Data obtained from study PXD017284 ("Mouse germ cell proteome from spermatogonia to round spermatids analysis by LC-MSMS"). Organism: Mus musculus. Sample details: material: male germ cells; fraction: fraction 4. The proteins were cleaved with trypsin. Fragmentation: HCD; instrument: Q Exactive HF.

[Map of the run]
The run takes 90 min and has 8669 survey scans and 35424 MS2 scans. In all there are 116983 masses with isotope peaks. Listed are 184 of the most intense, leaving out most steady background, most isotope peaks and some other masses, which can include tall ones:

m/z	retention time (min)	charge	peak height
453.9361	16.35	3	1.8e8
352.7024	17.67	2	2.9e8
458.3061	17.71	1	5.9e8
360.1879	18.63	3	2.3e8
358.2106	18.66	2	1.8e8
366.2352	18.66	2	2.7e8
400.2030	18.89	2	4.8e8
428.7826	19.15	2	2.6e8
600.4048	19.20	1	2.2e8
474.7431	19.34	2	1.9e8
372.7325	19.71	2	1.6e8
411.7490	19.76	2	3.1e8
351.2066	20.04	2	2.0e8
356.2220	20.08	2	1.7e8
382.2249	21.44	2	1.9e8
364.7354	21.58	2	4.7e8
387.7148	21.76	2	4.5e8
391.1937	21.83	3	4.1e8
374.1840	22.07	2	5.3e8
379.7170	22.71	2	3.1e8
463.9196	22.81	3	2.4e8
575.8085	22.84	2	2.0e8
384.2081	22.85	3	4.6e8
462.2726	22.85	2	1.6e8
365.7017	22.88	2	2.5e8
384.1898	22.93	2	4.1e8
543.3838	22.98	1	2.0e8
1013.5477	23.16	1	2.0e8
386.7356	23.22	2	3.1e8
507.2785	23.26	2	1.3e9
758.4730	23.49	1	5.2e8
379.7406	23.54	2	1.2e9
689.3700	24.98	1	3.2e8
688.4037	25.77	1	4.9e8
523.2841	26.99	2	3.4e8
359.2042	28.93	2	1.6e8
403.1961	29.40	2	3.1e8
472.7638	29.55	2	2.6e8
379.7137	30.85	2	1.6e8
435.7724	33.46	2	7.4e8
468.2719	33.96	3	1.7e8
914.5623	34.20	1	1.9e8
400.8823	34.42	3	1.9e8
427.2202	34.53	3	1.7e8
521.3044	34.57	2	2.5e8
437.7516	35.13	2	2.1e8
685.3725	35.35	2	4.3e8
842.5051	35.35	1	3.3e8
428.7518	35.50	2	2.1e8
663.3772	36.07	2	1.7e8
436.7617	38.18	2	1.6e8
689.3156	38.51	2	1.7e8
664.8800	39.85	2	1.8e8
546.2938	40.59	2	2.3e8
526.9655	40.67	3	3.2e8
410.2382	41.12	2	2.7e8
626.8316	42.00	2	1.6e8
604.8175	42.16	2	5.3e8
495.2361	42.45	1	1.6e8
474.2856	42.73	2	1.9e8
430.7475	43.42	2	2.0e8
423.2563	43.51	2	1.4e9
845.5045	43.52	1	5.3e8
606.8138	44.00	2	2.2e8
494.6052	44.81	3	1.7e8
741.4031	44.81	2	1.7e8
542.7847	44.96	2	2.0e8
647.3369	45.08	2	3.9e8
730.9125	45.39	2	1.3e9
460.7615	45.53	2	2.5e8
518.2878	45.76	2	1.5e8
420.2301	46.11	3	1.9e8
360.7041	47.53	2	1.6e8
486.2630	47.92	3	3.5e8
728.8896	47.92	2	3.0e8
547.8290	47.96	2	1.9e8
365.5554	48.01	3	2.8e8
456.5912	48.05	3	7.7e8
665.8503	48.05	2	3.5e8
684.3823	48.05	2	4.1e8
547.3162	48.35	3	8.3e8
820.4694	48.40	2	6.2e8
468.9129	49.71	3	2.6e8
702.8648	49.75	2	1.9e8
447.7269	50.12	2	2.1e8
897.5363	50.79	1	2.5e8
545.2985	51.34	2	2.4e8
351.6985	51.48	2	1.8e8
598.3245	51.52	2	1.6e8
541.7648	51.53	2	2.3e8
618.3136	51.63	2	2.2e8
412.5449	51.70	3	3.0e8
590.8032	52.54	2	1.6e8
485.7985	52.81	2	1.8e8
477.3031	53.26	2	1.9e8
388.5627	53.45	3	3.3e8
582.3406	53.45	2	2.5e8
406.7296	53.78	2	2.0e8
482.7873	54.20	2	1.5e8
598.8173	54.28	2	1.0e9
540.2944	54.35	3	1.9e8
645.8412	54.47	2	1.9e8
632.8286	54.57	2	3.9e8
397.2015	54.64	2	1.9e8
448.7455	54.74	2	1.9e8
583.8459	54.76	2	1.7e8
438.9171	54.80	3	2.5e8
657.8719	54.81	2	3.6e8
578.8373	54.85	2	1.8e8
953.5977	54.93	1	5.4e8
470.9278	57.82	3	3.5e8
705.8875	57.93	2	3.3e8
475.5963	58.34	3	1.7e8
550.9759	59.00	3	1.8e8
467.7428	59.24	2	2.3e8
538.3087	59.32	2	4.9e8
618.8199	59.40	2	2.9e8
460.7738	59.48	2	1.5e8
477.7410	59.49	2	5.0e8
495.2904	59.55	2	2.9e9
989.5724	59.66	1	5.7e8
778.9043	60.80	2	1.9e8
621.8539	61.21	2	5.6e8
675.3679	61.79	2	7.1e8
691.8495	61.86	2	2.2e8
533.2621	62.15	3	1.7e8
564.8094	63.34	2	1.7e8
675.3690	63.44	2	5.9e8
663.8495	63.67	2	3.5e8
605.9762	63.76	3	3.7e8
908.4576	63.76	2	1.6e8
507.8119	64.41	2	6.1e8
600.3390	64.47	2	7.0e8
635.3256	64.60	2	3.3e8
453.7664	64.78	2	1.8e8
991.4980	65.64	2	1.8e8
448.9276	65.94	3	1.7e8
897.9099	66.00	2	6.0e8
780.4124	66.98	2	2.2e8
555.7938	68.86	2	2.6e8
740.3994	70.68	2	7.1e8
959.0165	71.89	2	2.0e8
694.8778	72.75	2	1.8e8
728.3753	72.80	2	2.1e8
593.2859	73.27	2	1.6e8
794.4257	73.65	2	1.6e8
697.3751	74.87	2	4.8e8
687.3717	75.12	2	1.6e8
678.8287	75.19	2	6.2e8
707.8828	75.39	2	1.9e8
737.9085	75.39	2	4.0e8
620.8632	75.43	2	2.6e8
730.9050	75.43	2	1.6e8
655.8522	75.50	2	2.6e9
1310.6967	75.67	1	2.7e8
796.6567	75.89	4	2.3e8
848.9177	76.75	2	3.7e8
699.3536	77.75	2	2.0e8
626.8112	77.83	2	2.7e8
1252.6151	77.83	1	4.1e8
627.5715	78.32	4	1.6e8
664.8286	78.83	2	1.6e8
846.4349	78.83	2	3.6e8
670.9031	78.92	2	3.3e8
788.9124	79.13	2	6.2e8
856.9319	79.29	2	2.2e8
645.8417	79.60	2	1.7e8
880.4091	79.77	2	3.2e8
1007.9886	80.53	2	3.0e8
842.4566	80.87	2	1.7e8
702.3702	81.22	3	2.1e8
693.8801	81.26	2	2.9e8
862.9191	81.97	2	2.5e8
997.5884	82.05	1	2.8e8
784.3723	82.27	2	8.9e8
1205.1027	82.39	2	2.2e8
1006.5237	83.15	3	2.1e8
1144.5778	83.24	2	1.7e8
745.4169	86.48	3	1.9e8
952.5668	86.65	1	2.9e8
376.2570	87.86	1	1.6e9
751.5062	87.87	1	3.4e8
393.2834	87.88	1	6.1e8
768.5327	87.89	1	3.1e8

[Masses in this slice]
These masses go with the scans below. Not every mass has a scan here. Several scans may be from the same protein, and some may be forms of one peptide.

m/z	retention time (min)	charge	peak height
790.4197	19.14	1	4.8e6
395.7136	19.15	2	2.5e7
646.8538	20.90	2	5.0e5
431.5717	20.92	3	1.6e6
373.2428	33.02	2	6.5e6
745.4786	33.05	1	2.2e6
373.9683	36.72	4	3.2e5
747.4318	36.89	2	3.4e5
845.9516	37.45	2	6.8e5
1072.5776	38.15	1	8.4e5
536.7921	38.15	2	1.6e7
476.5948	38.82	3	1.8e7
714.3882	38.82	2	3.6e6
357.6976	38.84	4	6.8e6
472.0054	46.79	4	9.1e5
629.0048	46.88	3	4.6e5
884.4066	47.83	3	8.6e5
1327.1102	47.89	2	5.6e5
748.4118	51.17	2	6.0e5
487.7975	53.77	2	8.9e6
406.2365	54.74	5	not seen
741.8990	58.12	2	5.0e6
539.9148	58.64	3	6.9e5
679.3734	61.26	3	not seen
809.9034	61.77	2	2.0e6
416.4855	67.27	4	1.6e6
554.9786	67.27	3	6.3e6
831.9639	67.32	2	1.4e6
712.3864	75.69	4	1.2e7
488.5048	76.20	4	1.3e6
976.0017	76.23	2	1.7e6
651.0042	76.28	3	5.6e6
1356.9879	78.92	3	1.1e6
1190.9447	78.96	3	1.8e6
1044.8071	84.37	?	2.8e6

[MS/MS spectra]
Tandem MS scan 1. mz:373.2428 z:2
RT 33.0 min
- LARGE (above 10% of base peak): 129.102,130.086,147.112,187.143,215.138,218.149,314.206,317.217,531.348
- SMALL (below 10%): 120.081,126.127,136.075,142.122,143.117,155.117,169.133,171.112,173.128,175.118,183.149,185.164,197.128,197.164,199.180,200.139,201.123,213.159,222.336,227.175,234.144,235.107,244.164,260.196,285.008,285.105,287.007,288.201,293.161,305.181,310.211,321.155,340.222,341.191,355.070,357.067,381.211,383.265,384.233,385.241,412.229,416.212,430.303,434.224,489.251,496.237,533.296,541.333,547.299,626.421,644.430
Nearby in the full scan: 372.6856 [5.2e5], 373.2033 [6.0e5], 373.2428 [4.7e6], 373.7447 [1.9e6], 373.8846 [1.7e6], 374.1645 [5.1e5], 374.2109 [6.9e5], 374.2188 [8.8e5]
Assignment: TLTLVAK (0.99)
Fragment assignments:
y1	147.112
y2	218.149
y3	317.217
y4	430.303
y5	531.348
y6	644.430
b2	215.138
y1-H2O	129.102
y1-NH3	130.086
y2-H2O	200.139
y2-NH3	201.123
y6-H2O	626.421
y6-NH3 2+	314.206
b2-H2O	197.128
a2	187.143
internal-VA-CO	143.117
internal-VA	171.112
internal-LV-CO	185.164
internal-LV	213.159
internal-TLVA	385.241

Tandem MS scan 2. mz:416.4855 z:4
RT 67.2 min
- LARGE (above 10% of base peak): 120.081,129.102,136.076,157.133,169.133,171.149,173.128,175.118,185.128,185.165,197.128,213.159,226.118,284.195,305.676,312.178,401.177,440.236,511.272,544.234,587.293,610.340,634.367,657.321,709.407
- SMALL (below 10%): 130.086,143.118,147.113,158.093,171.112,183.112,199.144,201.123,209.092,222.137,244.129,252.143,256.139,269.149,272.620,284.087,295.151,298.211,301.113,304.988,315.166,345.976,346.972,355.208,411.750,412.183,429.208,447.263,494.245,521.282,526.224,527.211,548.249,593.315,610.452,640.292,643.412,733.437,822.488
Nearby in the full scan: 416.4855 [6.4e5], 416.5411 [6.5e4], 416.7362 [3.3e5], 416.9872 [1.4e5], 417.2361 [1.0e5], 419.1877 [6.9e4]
Assignment: DKGQDLLALVVAQHR (0.98)
Fragment assignments:
y1	175.118
y2	312.178
y3	440.236
y4	511.272
y4 2+	256.139
y5	610.340
y5 2+	305.676
y6	709.407
y6 2+	355.208
y7	822.488
y7 2+	411.750
y8 2+	447.263
b2	244.129
b4	429.208
b5	544.234
b5 2+	272.620
b6	657.321
y1-NH3	158.093
y2-NH3	295.151
y4-NH3	494.245
y5-NH3	593.315
b2-H2O	226.118
b4-NH3	412.183
b5-H2O	526.224
b5-NH3	527.211
b6-NH3	640.292
internal-VA-CO	143.118
internal-LA-CO	157.133
internal-VA	171.112
internal-VV-CO	171.149
internal-LA	185.128
internal-LV-CO	185.165
internal-VV	199.144
internal-LV	213.159
internal-ALV	284.195
internal-LLA	298.211
internal-GQD	301.113

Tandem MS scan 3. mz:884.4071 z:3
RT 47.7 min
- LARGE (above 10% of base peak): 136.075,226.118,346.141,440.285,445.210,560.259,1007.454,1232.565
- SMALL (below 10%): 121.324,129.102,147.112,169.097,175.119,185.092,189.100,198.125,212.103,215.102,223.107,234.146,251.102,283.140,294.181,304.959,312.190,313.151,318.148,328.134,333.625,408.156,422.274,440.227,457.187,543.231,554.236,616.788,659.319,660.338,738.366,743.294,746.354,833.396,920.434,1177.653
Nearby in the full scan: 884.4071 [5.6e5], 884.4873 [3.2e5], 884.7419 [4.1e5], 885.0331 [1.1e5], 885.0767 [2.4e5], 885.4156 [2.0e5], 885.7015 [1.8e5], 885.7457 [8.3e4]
Assignment: TTTPNMNPAISYQPQSSSSVPC(cam)QR (0.90)
Fragment assignments:
y1	175.119
y4	560.259
y5	659.319
y6	746.354
y7	833.396
y8	920.434
y9	1007.454
y11	1232.565
y11 2+	616.788
y4-NH3	543.231
b2-H2O	185.092
b7-NH3	743.294
internal-NPA	283.140
internal-TPN	313.151
internal-PNMN	457.187
internal-PNMNP	554.236
internal-PAISYQ	660.338
imm(Y)	136.075

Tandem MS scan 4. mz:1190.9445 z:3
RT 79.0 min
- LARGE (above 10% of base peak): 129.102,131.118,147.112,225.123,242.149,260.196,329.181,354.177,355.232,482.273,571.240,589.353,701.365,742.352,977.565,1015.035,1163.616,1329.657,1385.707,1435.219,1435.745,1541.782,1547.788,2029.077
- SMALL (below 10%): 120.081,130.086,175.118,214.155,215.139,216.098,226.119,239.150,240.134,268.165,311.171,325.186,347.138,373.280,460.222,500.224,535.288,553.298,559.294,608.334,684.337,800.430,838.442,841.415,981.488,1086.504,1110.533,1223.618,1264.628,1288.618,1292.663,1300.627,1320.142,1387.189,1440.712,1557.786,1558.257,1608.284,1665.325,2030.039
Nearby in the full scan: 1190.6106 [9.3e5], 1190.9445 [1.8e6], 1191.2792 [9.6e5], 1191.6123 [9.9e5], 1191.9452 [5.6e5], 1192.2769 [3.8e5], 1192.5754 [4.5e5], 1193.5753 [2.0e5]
Assignment: LQLTNMVIEGGHFTPGAQKPSAEADFQLSEILK picked at isotope +1 (0.99)
Fragment assignments:
y1	147.112
y2	260.196
y3	373.280
y5	589.353
y8	977.565
y10	1163.616
y11	1292.663
y14	1547.788
y15 2+	838.442
y19	2029.077
y19 2+	1015.035
y24 2+	1264.628
y26 2+	1385.707
y27 2+	1435.219
y29 2+	1557.786
y30 2+	1608.284
b2	242.149
b3	355.232
b6	701.365
b7	800.430
b13	1440.712
b14	1541.782
y1-H2O	129.102
y1-NH3	130.086
y25-H2O 2+	1320.142
b2-NH3	225.123
b5-NH3	553.298
b6-NH3	684.337
b25-NH3 2+	1288.618
a2	214.155
internal-LT	215.139
internal-TN	216.098
internal-PGA	226.119
internal-LTN-H2O	311.171
internal-LTN	329.181
internal-TNM	347.138
internal-PGAQ	354.177
internal-LTNM	460.222
internal-PGAQK	482.273
imm(F)	120.081

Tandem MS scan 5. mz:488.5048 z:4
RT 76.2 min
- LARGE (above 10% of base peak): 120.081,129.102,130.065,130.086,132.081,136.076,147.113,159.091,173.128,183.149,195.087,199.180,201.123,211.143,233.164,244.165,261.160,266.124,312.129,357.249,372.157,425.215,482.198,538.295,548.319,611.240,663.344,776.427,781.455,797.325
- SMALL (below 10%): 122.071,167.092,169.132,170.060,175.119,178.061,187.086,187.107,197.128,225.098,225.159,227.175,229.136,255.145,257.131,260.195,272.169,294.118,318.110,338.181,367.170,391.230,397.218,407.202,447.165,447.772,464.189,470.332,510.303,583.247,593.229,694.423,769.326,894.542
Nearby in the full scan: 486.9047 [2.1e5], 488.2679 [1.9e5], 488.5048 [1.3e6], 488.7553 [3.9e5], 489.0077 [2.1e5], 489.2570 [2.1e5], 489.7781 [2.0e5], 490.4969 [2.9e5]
Assignment: GHATDEWFLLSSHIPLK (0.99)
Fragment assignments:
y1	147.113
y2	260.195
y3	357.249
y4	470.332
y6	694.423
y7	781.455
y7 2+	391.230
y7 3+	261.160
y8	894.542
y8 2+	447.772
b2	195.087
b3	266.124
b4	367.170
b5	482.198
b6	611.240
b7	797.325
y1-H2O	129.102
y1-NH3	130.086
b5-H2O	464.189
b6-H2O	593.229
a2	167.092
a6	583.247
a7	769.326
internal-LS-CO	173.128
internal-IP-CO	183.149
internal-LL-CO	199.180
internal-LS	201.123
internal-IP	211.143
internal-SH	225.098
internal-LL	227.175
internal-SSH-H2O	294.118
internal-SSH	312.129
internal-SHI	338.181
internal-LSSH	425.215
imm(F)	120.081
imm(W)	159.091

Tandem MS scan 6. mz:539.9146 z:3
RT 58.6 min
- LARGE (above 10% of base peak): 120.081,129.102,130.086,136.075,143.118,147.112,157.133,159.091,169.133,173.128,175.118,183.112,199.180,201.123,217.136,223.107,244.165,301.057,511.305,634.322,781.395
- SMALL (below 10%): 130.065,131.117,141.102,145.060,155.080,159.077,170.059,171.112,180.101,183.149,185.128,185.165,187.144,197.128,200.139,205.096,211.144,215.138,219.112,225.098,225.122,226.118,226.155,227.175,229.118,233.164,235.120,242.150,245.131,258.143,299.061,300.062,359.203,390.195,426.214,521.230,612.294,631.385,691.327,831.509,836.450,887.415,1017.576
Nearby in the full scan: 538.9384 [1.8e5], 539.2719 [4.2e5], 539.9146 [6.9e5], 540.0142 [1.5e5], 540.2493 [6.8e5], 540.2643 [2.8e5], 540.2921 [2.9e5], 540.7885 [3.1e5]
Assignment: SGSYFASHFIMGGEK (0.99)
Fragment assignments:
y1	147.112
y4	390.195
y5	521.230
y6	634.322
y7	781.395
y11 2+	612.294
b2	145.060
y1-H2O	129.102
y1-NH3	130.086
y2-H2O	258.143
imm(F)	120.081
imm(Y)	136.075

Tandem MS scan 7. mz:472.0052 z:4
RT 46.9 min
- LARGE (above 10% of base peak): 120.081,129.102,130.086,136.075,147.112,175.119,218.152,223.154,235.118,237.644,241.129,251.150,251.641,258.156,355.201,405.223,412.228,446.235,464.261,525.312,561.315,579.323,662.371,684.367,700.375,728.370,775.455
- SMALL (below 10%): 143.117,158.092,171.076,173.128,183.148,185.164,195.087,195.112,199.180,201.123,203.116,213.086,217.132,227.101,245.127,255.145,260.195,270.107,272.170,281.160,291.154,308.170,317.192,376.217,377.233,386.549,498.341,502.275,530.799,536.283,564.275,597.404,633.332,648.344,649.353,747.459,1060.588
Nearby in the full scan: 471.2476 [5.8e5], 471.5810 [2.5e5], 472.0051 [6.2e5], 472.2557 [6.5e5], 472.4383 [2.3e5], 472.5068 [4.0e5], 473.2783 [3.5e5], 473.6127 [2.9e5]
Assignment: TRFPPEPN(deam)GILHIGHAK (0.95)
Fragment assignments:
y1	147.112
y2	218.152
y4	412.228
y5	525.312
y6	662.371
y7	775.455
y10	1060.588
y10 2+	530.799
y11 2+	579.323
y11 3+	386.549
b2	258.156
b3	405.223
b3 2+	203.116
b4	502.275
b4 2+	251.641
b6	728.370
y1-H2O	129.102
y1-NH3	130.086
y2-NH3	201.123
b2-NH3	241.129
a6	700.375
internal-GH	195.087
internal-PP	195.112
internal-PN(deam)	213.086
internal-FP-CO	217.132
internal-LH-CO	223.154
internal-PE	227.101
internal-FP	245.127
internal-LH	251.150
internal-PN(deam)G	270.107
internal-HIG	308.170
internal-PN(deam)GILH	633.332
imm(F)	120.081

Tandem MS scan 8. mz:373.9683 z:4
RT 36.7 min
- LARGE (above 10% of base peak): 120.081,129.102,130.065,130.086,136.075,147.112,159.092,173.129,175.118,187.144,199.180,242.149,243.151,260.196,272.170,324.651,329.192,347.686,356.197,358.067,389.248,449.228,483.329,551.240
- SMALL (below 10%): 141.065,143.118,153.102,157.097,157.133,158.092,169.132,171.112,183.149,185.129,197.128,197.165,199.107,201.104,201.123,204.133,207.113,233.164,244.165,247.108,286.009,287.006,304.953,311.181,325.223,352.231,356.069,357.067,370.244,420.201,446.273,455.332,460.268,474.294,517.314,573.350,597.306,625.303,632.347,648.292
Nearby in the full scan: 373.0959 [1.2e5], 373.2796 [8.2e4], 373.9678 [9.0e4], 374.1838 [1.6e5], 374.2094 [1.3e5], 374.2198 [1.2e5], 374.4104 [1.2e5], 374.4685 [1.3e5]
Assignment: KLQLIADPERPGR (0.99)
Fragment assignments:
y1	175.118
y3	329.192
y4 2+	243.151
y6 2+	356.197
y8 2+	449.228
b3	370.244
b4	483.329
y1-NH3	158.092
y3-H2O	311.181
y5-NH3	597.306
y6-NH3 2+	347.686
b3-H2O	352.231
b4-H2O 2+	233.164
b6-H2O 2+	325.223
a4	455.332

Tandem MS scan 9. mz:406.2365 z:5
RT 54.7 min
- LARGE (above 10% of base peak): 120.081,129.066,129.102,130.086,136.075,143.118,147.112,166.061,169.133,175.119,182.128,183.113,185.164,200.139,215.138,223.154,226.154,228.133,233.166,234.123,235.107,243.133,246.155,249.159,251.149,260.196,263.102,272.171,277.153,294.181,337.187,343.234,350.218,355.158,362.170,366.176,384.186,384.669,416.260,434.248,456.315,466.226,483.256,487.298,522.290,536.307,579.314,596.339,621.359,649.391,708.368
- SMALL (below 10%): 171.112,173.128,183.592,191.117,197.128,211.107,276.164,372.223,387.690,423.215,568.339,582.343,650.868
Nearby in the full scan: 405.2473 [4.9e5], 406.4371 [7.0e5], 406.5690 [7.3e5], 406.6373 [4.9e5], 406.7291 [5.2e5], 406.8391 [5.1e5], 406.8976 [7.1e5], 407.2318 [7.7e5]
Assignment: QVSSLVLHIEEAHKLPVK (0.90)
Fragment assignments:
y1	147.112
y3	343.234
y4	456.315
y10 2+	582.343
y11 2+	650.868
y11 3+	434.248
b2	228.133
y1-H2O	129.102
y1-NH3	130.086
b2-NH3	211.107
b4-H2O	384.186
b6-H2O	596.339
a2	200.139

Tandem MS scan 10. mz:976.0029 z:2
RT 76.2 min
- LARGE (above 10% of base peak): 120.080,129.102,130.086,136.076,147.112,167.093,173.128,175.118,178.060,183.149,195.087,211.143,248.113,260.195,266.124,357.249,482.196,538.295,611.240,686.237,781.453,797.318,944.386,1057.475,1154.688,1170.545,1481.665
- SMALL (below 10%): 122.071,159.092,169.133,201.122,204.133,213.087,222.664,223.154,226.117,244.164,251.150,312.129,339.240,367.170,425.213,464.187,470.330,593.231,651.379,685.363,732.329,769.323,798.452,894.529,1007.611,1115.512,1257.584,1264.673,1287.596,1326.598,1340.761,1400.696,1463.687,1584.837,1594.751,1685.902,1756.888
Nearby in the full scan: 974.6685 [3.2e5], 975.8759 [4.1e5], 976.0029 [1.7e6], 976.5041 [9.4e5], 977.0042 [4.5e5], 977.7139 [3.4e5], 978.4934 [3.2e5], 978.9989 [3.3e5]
Same neutral mass as scan 5, in a different charge state and at about the same time. Recurring here: that scan's b6, b7, y1, y2, y3, y4, y7 and y8.
Assignment: GHATDEWFLLSSHIPLK (0.99)
Fragment assignments:
y1	147.112
y2	260.195
y3	357.249
y4	470.330
y7	781.453
y8	894.529
y9	1007.611
y10	1154.688
y11	1340.761
y13	1584.837
b2	195.087
b3	266.124
b4	367.170
b5	482.196
b6	611.240
b7	797.318
b8	944.386
b9	1057.475
b10	1170.545
b11	1257.584
b13	1481.665
b14	1594.751
y1-H2O	129.102
y1-NH3	130.086
y3-H2O	339.240
b3-H2O	248.113
b5-H2O	464.187
b6-H2O	593.231
b12-H2O	1326.598
b13-H2O 2+	732.329
a2	167.093
a7	769.323
internal-LS-CO	173.128
internal-IP-CO	183.149
internal-LS	201.122
internal-IP	211.143
internal-HI-CO	223.154
internal-HI	251.150
internal-SSH	312.129
internal-LSSH	425.213
imm(F)	120.080
imm(W)	159.092

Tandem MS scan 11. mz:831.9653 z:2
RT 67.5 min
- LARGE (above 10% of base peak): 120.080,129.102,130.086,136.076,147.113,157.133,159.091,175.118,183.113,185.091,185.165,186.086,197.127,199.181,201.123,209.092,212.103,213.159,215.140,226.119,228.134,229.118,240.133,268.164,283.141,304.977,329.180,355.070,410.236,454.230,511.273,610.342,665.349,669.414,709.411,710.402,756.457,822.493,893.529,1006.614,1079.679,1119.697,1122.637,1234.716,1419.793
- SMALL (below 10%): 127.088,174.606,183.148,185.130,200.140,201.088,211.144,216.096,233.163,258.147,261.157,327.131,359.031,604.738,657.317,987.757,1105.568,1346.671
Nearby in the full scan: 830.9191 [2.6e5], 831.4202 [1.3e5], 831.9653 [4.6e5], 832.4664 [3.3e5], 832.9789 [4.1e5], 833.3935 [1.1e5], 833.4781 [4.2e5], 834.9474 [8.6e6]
Same neutral mass as scan 2, at another charge and at about the same time. Recurring here: scan 2's b6, y1, y4, y5, y6 and y7.
Assignment: DKGQDLLALVVAQHR (0.99)
Fragment assignments:
y1	175.118
y4	511.273
y5	610.342
y6	709.411
y7	822.493
y8	893.529
y9	1006.614
y10	1119.697
y11	1234.716
y13	1419.793
y13 2+	710.402
b6	657.317
b2-H2O	226.119
b3-H2O	283.141

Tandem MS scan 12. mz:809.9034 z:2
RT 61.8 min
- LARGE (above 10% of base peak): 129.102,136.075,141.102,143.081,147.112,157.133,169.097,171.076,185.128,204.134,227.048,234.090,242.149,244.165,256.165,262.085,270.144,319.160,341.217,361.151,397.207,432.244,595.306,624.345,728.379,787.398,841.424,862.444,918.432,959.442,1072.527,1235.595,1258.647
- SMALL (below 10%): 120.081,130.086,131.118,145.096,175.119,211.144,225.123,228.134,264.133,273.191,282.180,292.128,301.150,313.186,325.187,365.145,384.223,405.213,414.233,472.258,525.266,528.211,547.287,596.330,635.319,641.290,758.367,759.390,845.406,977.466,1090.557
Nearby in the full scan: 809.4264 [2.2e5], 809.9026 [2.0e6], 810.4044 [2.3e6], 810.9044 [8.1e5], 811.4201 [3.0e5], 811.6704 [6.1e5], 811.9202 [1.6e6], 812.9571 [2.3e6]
Assignment: TC(cam)VPALDAGVYMPPK (0.90)
Fragment assignments:
y1	147.112
y2	244.165
y3	341.217
y4	472.258
y5	635.319
y8	862.444
y9	977.466
y10	1090.557
y12	1258.647
b2	262.085
b3	361.151
y1-H2O	129.102
y1-NH3	130.086
a2	234.090
internal-AGV	228.134
internal-PAL	282.180
internal-PALD	397.207
internal-PALDAG	525.266
imm(Y)	136.075

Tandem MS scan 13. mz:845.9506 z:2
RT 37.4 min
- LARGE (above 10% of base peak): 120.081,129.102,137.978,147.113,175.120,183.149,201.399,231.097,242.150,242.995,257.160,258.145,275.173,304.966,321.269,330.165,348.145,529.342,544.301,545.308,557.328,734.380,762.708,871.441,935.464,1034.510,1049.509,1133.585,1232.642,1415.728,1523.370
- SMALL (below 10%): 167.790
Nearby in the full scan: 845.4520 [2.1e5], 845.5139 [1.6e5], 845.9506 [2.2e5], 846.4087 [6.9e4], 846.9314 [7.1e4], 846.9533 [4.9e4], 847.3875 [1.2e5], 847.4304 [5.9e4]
Assignment: KTEVVVYHGMSALQK picked at isotope +1 (0.99)
Fragment assignments:
y1	147.113
y2	275.173
y7	734.380
y8	871.441
y9	1034.510
y10	1133.585
y11	1232.642
b5	557.328
b13	1415.728
y1-H2O	129.102
y2-H2O	257.160
y2-NH3	258.145
internal-TEV	330.165

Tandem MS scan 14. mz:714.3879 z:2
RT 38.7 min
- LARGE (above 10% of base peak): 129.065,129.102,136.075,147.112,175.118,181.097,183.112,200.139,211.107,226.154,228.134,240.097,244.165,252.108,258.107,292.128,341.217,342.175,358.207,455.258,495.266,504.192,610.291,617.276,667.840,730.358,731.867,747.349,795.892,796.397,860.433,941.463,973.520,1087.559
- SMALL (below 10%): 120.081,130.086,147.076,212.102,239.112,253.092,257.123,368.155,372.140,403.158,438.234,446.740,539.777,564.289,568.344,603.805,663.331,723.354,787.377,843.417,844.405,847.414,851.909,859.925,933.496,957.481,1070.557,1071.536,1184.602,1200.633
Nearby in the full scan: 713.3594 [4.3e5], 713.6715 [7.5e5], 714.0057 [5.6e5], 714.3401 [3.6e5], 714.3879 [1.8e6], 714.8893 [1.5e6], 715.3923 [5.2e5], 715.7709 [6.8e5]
Assignment: INLNLIHDHNPK (0.99)
Fragment assignments:
y1	147.112
y2	244.165
y3	358.207
y4	495.266
y5	610.291
y6	747.349
y7	860.433
y8	973.520
y9	1087.559
y10	1200.633
b2	228.134
b3	341.217
b4	455.258
b5	568.344
b10	1184.602
y1-H2O	129.102
y1-NH3	130.086
y2-H2O	226.154
b2-NH3	211.107
b4-NH3	438.234
a2	200.139
internal-NP	212.102
internal-HN	252.108
internal-HD	253.092
internal-NLN	342.175
internal-HDHN	504.192

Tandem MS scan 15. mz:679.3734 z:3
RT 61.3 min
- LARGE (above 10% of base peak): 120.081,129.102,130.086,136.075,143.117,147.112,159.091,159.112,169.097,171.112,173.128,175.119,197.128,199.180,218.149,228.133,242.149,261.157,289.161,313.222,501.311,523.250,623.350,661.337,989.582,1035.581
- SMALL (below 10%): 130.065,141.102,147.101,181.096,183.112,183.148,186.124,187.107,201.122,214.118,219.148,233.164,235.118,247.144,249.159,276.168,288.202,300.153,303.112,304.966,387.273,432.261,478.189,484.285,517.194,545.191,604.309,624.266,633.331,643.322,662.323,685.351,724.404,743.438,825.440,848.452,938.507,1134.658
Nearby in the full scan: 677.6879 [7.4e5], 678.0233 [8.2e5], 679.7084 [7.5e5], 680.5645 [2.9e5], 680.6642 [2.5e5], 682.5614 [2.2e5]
Assignment: LGAVGGN(deam)GFKVPLTTPHLEK (0.90)
Fragment assignments:
y1	147.112
y5	623.350
y6	724.404
y7	825.440
y9	1035.581
y10	1134.658
y16 2+	848.452
b2	171.112
b3	242.149
y1-H2O	129.102
y1-NH3	130.086
a2	143.117
internal-VGG	214.118
internal-GAV	228.133
internal-TTP	300.153
internal-GFKV	432.261
imm(F)	120.081

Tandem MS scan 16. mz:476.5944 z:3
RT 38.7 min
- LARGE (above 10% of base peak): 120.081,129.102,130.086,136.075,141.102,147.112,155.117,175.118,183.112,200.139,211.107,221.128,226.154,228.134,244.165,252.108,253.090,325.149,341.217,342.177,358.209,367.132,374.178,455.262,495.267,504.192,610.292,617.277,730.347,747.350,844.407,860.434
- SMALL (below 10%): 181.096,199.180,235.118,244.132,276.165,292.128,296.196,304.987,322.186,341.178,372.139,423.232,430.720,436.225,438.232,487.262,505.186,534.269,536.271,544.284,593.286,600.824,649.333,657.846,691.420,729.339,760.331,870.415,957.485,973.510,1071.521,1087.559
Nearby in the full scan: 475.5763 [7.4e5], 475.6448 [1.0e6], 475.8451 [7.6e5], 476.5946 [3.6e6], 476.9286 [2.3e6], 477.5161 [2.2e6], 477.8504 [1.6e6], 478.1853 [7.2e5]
Same neutral mass as scan 14, at another charge and at about the same time. Shared peaks include scan 14's y2, y3, y4, y5, y6, y7, y8 and y9.
Assignment: INLNLIHDHNPK (0.99)
Fragment assignments:
y1	147.112
y2	244.165
y3	358.209
y4	495.267
y5	610.292
y6	747.350
y6 2+	374.178
y7	860.434
y7 2+	430.720
y8	973.510
y8 2+	487.262
y9	1087.559
y9 2+	544.284
y10 2+	600.824
y11 2+	657.846
b2	228.134
b3	341.217
b4	455.262
y1-H2O	129.102
y1-NH3	130.086
y2-H2O	226.154
y3-NH3	341.178
y6-H2O	729.339
y11-NH3 2+	649.333
b2-NH3	211.107
b4-NH3	438.232
a2	200.139
internal-HN	252.108
internal-HD	253.090
internal-NLN	342.177
internal-DHN	367.132
internal-HDHN	504.192

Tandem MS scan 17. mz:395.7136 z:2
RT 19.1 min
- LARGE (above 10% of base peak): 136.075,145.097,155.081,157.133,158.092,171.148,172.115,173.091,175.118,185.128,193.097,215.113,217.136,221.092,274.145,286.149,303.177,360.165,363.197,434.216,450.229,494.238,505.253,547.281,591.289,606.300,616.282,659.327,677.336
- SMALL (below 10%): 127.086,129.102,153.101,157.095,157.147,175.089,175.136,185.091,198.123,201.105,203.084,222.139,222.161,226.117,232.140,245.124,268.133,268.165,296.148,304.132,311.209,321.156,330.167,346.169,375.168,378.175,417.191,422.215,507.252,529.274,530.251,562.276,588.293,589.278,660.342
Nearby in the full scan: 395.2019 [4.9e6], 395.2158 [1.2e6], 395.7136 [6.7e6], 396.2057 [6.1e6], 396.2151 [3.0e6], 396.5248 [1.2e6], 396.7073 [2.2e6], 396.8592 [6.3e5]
Assignment: LATAMAGR (0.99)
Fragment assignments:
y1	175.118
y2	232.140
y3	303.177
y4	434.216
y5	505.253
y6	606.300
y7	677.336
b2	185.128
y1-NH3	158.092
y2-NH3	215.113
y3-NH3	286.149
y4-NH3	417.191
y6-H2O	588.293
y6-NH3	589.278
y7-H2O	659.327
y7-H2O 2+	330.167
b3-H2O	268.165
a2	157.133
internal-AT-CO	145.097
internal-AT-H2O	155.081
internal-AT	173.091
internal-AM-CO	175.089
internal-AM	203.084
internal-TAM	304.132
internal-ATAM	375.168

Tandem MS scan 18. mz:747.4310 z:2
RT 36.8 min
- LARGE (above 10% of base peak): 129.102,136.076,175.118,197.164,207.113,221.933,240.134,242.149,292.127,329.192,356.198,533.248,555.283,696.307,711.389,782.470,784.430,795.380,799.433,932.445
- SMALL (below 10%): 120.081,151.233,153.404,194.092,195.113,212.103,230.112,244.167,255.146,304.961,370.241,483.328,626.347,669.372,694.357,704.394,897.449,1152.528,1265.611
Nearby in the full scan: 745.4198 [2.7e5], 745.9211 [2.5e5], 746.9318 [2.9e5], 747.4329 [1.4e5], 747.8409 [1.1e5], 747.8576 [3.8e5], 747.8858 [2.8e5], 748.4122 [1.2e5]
Assignment: KLQLIADPERPGR picked at isotope +1 (0.99)
Fragment assignments:
y1	175.118
y3	329.192
y6	711.389
y6 2+	356.198
y8	897.449
y11 2+	626.347
b3	370.241
b4	483.328
b7	782.470
y6-NH3	694.357

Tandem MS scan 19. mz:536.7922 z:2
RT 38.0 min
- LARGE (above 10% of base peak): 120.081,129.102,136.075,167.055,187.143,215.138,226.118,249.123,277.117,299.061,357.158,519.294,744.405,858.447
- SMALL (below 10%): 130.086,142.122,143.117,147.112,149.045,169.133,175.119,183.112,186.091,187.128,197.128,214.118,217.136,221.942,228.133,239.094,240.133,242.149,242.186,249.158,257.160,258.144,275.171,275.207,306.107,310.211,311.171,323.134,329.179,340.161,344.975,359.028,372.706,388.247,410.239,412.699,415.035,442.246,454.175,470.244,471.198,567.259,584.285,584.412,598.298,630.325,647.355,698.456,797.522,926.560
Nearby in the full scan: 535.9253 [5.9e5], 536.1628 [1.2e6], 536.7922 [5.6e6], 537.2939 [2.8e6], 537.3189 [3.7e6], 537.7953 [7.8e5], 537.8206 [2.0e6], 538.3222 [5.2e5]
Assignment: TLNPQMLQK (0.99)
Fragment assignments:
y1	147.112
y2	275.171
y4	519.294
y5	647.355
y6	744.405
y6 2+	372.706
y7	858.447
b2	215.138
b3	329.179
y1-H2O	129.102
y1-NH3	130.086
y2-H2O	257.160
y2-NH3	258.144
y5-NH3	630.325
b2-H2O	197.128
b3-H2O	311.171
a2	187.143
internal-PQ	226.118
internal-LN	228.133
internal-LQ	242.149
internal-NPQ	340.161
internal-PQM	357.158
internal-PQML	470.244
internal-NPQM	471.198
internal-PQMLQ	598.298
Further peaks fit a co-eluting peptide: FEVNPVLKK (2+), giving y2 275.207, b2 277.117, y5 584.412, y6 698.456, y7 797.522, y8 926.560

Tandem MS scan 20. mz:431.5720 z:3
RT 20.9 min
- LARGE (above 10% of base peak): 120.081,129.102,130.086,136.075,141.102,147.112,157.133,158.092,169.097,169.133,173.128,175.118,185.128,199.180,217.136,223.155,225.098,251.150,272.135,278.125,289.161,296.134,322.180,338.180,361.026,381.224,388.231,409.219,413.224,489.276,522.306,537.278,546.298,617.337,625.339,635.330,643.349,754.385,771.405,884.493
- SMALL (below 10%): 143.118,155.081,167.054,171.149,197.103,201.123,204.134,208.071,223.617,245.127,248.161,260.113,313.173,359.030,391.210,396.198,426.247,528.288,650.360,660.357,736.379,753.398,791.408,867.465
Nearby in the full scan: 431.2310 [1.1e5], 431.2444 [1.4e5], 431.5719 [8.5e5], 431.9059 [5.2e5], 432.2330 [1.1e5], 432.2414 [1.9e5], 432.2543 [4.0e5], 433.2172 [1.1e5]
Assignment: LASHIQPGTVNR (0.99)
Fragment assignments:
y1	175.118
y2	289.161
y3	388.231
y4	489.276
y5	546.298
y6	643.349
y6 2+	322.180
y7	771.405
y8	884.493
b2	185.128
b4	409.219
b5	522.306
b6	650.360
y1-NH3	158.092
y2-NH3	272.135
y5-H2O	528.288
y6-H2O	625.339
y6-H2O 2+	313.173
y7-H2O	753.398
y7-NH3	754.385
y8-NH3	867.465
b4-H2O	391.210
a2	157.133
a4	381.224
internal-PG	155.081
internal-TV-CO	173.128
internal-SH-CO	197.103
internal-TV	201.123
internal-HI-CO	223.155
internal-SH	225.098
internal-HI	251.150
internal-ASH-H2O	278.125
internal-ASH	296.134
internal-SHI	338.180

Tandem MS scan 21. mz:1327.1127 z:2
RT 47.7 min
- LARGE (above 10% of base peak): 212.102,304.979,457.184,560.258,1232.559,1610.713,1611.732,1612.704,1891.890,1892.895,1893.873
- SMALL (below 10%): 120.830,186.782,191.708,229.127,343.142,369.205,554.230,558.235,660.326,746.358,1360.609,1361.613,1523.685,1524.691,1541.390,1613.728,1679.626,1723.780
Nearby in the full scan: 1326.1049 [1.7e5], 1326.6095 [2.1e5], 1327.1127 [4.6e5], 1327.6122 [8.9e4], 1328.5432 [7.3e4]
Assignment: TTTPNMNPAISYQPQSSSSVPC(cam)QR picked at isotope +2 (0.90)
Fragment assignments:
y4	560.258
y6	746.358
y11	1232.559
y12	1360.609
y13	1523.685
y14	1610.713
y15	1723.780
y17	1891.890
internal-PN	212.102
internal-PNM	343.142
internal-PNMN	457.184
y12 isotope	1361.613
y13 isotope	1524.691
y17 isotope	1892.895

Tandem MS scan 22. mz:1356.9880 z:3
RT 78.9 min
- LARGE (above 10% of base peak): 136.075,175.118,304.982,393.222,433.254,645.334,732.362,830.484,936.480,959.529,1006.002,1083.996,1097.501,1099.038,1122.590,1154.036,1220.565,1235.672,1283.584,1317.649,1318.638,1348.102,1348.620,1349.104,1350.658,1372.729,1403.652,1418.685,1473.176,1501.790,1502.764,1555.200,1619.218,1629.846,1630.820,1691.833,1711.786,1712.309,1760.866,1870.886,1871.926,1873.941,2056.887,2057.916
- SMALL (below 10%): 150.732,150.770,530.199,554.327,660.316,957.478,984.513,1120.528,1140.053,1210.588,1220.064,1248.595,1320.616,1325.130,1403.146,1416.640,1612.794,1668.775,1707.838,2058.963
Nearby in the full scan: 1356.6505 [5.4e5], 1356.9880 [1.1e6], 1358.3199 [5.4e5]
Assignment: LYRPDSPQYQAVSMAYGEHLMQEHLYEPAGLVFAR picked at isotope +2 (0.99)
Fragment assignments:
y1	175.118
y3	393.222
y8	830.484
y9	959.529
y10	1122.590
y11	1235.672
y12	1372.729
y13	1501.790
y14	1629.846
y15	1760.866
y16	1873.941
y17 2+	1006.002
y19 2+	1099.038
y23 2+	1325.130
y30 2+	1711.786
b3	433.254
b5	645.334
b6	732.362
b8	957.478
b9	1120.528
b10	1248.595
b11 2+	660.316
b12	1418.685
b15	1707.838
b16	1870.886
b19 2+	1097.501
b20 2+	1154.036
b22 2+	1283.584
b23 2+	1348.102
b24 2+	1416.640
b25 2+	1473.176
b27 2+	1619.218
y14-NH3	1612.794
precursor-NH3 3+	1350.658
imm(Y)	136.075

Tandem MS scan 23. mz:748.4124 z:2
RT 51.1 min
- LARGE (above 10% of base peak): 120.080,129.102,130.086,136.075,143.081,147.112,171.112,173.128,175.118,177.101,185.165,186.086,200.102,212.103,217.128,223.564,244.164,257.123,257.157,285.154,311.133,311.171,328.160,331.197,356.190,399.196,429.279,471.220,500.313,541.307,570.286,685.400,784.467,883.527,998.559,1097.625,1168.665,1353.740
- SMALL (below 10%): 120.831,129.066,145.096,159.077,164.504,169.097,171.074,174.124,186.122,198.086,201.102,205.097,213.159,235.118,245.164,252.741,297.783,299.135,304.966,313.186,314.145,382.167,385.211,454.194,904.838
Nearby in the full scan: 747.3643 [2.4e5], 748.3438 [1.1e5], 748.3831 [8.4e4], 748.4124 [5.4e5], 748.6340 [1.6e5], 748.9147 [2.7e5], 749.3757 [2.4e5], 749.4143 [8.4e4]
Assignment: QQAAVWAQGKRPR (0.90)
Fragment assignments:
y1	175.118
y8	998.559
y9	1097.625
y10	1168.665
b2	257.123
b3	328.160
b4	399.196
b3-NH3	311.133
b4-NH3	382.167

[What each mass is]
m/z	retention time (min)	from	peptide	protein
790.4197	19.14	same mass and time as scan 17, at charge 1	LATAMAGR	Sdad1
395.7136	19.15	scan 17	LATAMAGR	Sdad1
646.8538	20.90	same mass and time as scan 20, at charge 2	LASHIQPGTVNR	Gatad2b
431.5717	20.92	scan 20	LASHIQPGTVNR	Gatad2b
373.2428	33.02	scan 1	TLTLVAK	Rasa1
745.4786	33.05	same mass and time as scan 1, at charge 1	TLTLVAK	Rasa1
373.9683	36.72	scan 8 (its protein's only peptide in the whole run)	KLQLIADPERPGR	Sharpin (rests on one peptide)
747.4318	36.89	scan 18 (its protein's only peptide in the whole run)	KLQLIADPERPGR picked at isotope +1	Sharpin (rests on one peptide)
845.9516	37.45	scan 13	KTEVVVYHGMSALQK picked at isotope +1	Chd1l
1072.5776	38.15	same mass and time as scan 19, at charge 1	TLNPQMLQK	Sdad1
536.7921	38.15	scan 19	TLNPQMLQK	Sdad1
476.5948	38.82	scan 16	INLNLIHDHNPK	Elp1
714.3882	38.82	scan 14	INLNLIHDHNPK	Elp1
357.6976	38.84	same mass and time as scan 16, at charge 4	INLNLIHDHNPK	Elp1
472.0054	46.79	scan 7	TRFPPEPN(deam)GILHIGHAK	Qars1
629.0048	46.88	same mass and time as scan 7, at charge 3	TRFPPEPN(deam)GILHIGHAK	Qars1
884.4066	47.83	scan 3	TTTPNMNPAISYQPQSSSSVPC(cam)QR	Gatad2b
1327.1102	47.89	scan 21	TTTPNMNPAISYQPQSSSSVPC(cam)QR picked at isotope +2	Gatad2b
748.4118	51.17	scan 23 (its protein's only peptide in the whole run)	QQAAVWAQGKRPR	Uncharacterized protein (Q8C8U6) (rests on one peptide)
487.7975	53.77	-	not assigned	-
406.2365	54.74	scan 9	QVSSLVLHIEEAHKLPVK	Rasa1
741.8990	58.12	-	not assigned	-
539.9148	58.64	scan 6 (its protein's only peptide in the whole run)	SGSYFASHFIMGGEK	Rnf157 (rests on one peptide)
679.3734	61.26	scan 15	LGAVGGN(deam)GFKVPLTTPHLEK	Elp1
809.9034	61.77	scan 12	TC(cam)VPALDAGVYMPPK	Elp1
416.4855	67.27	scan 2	DKGQDLLALVVAQHR	Chd1l
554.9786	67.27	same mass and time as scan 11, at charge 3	DKGQDLLALVVAQHR	Chd1l
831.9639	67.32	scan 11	DKGQDLLALVVAQHR	Chd1l
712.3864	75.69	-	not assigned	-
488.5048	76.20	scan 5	GHATDEWFLLSSHIPLK	Rasa1
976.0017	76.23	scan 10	GHATDEWFLLSSHIPLK	Rasa1
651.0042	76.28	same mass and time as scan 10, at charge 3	GHATDEWFLLSSHIPLK	Rasa1
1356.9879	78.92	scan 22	LYRPDSPQYQAVSMAYGEHLMQEHLYEPAGLVFAR picked at isotope +2	Elp1
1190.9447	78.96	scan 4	LQLTNMVIEGGHFTPGAQKPSAEADFQLSEILK picked at isotope +1	Chd1l
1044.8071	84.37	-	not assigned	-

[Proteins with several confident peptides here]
- Scans 1, 5, 9 and 10: 3 peptides of Ras GTPase-activating protein 1 (Rasa1, E9PYG6). These scans cover residues 583-600, 674-690 and 920-926 of its 1038 residues.
- Scans 2, 4, 11 and 13: 3 peptides of Chromodomain-helicase-DNA-binding protein 1-like (Chd1l, Q9CXF7). These scans cover residues 267-281, 481-513 and 797-811 of its 900 residues.
- Scans 3, 20 and 21: 2 peptides of Transcriptional repressor p66-beta (Gatad2b, Q8VHR5). These scans cover residues 288-311 and 321-332 of its 594 residues.
- Scans 12, 14, 15, 16 and 22: 4 peptides of Elongator complex protein 1 (Elp1, Q7TT37). These scans cover residues 463-482, 751-762, 978-1012 and 1306-1320 of its 1333 residues.
- Scans 17 and 19: 2 peptides of Protein SDA1 homolog (Sdad1, Q80UZ2). These scans cover residues 441-449 and 614-621 of its 687 residues.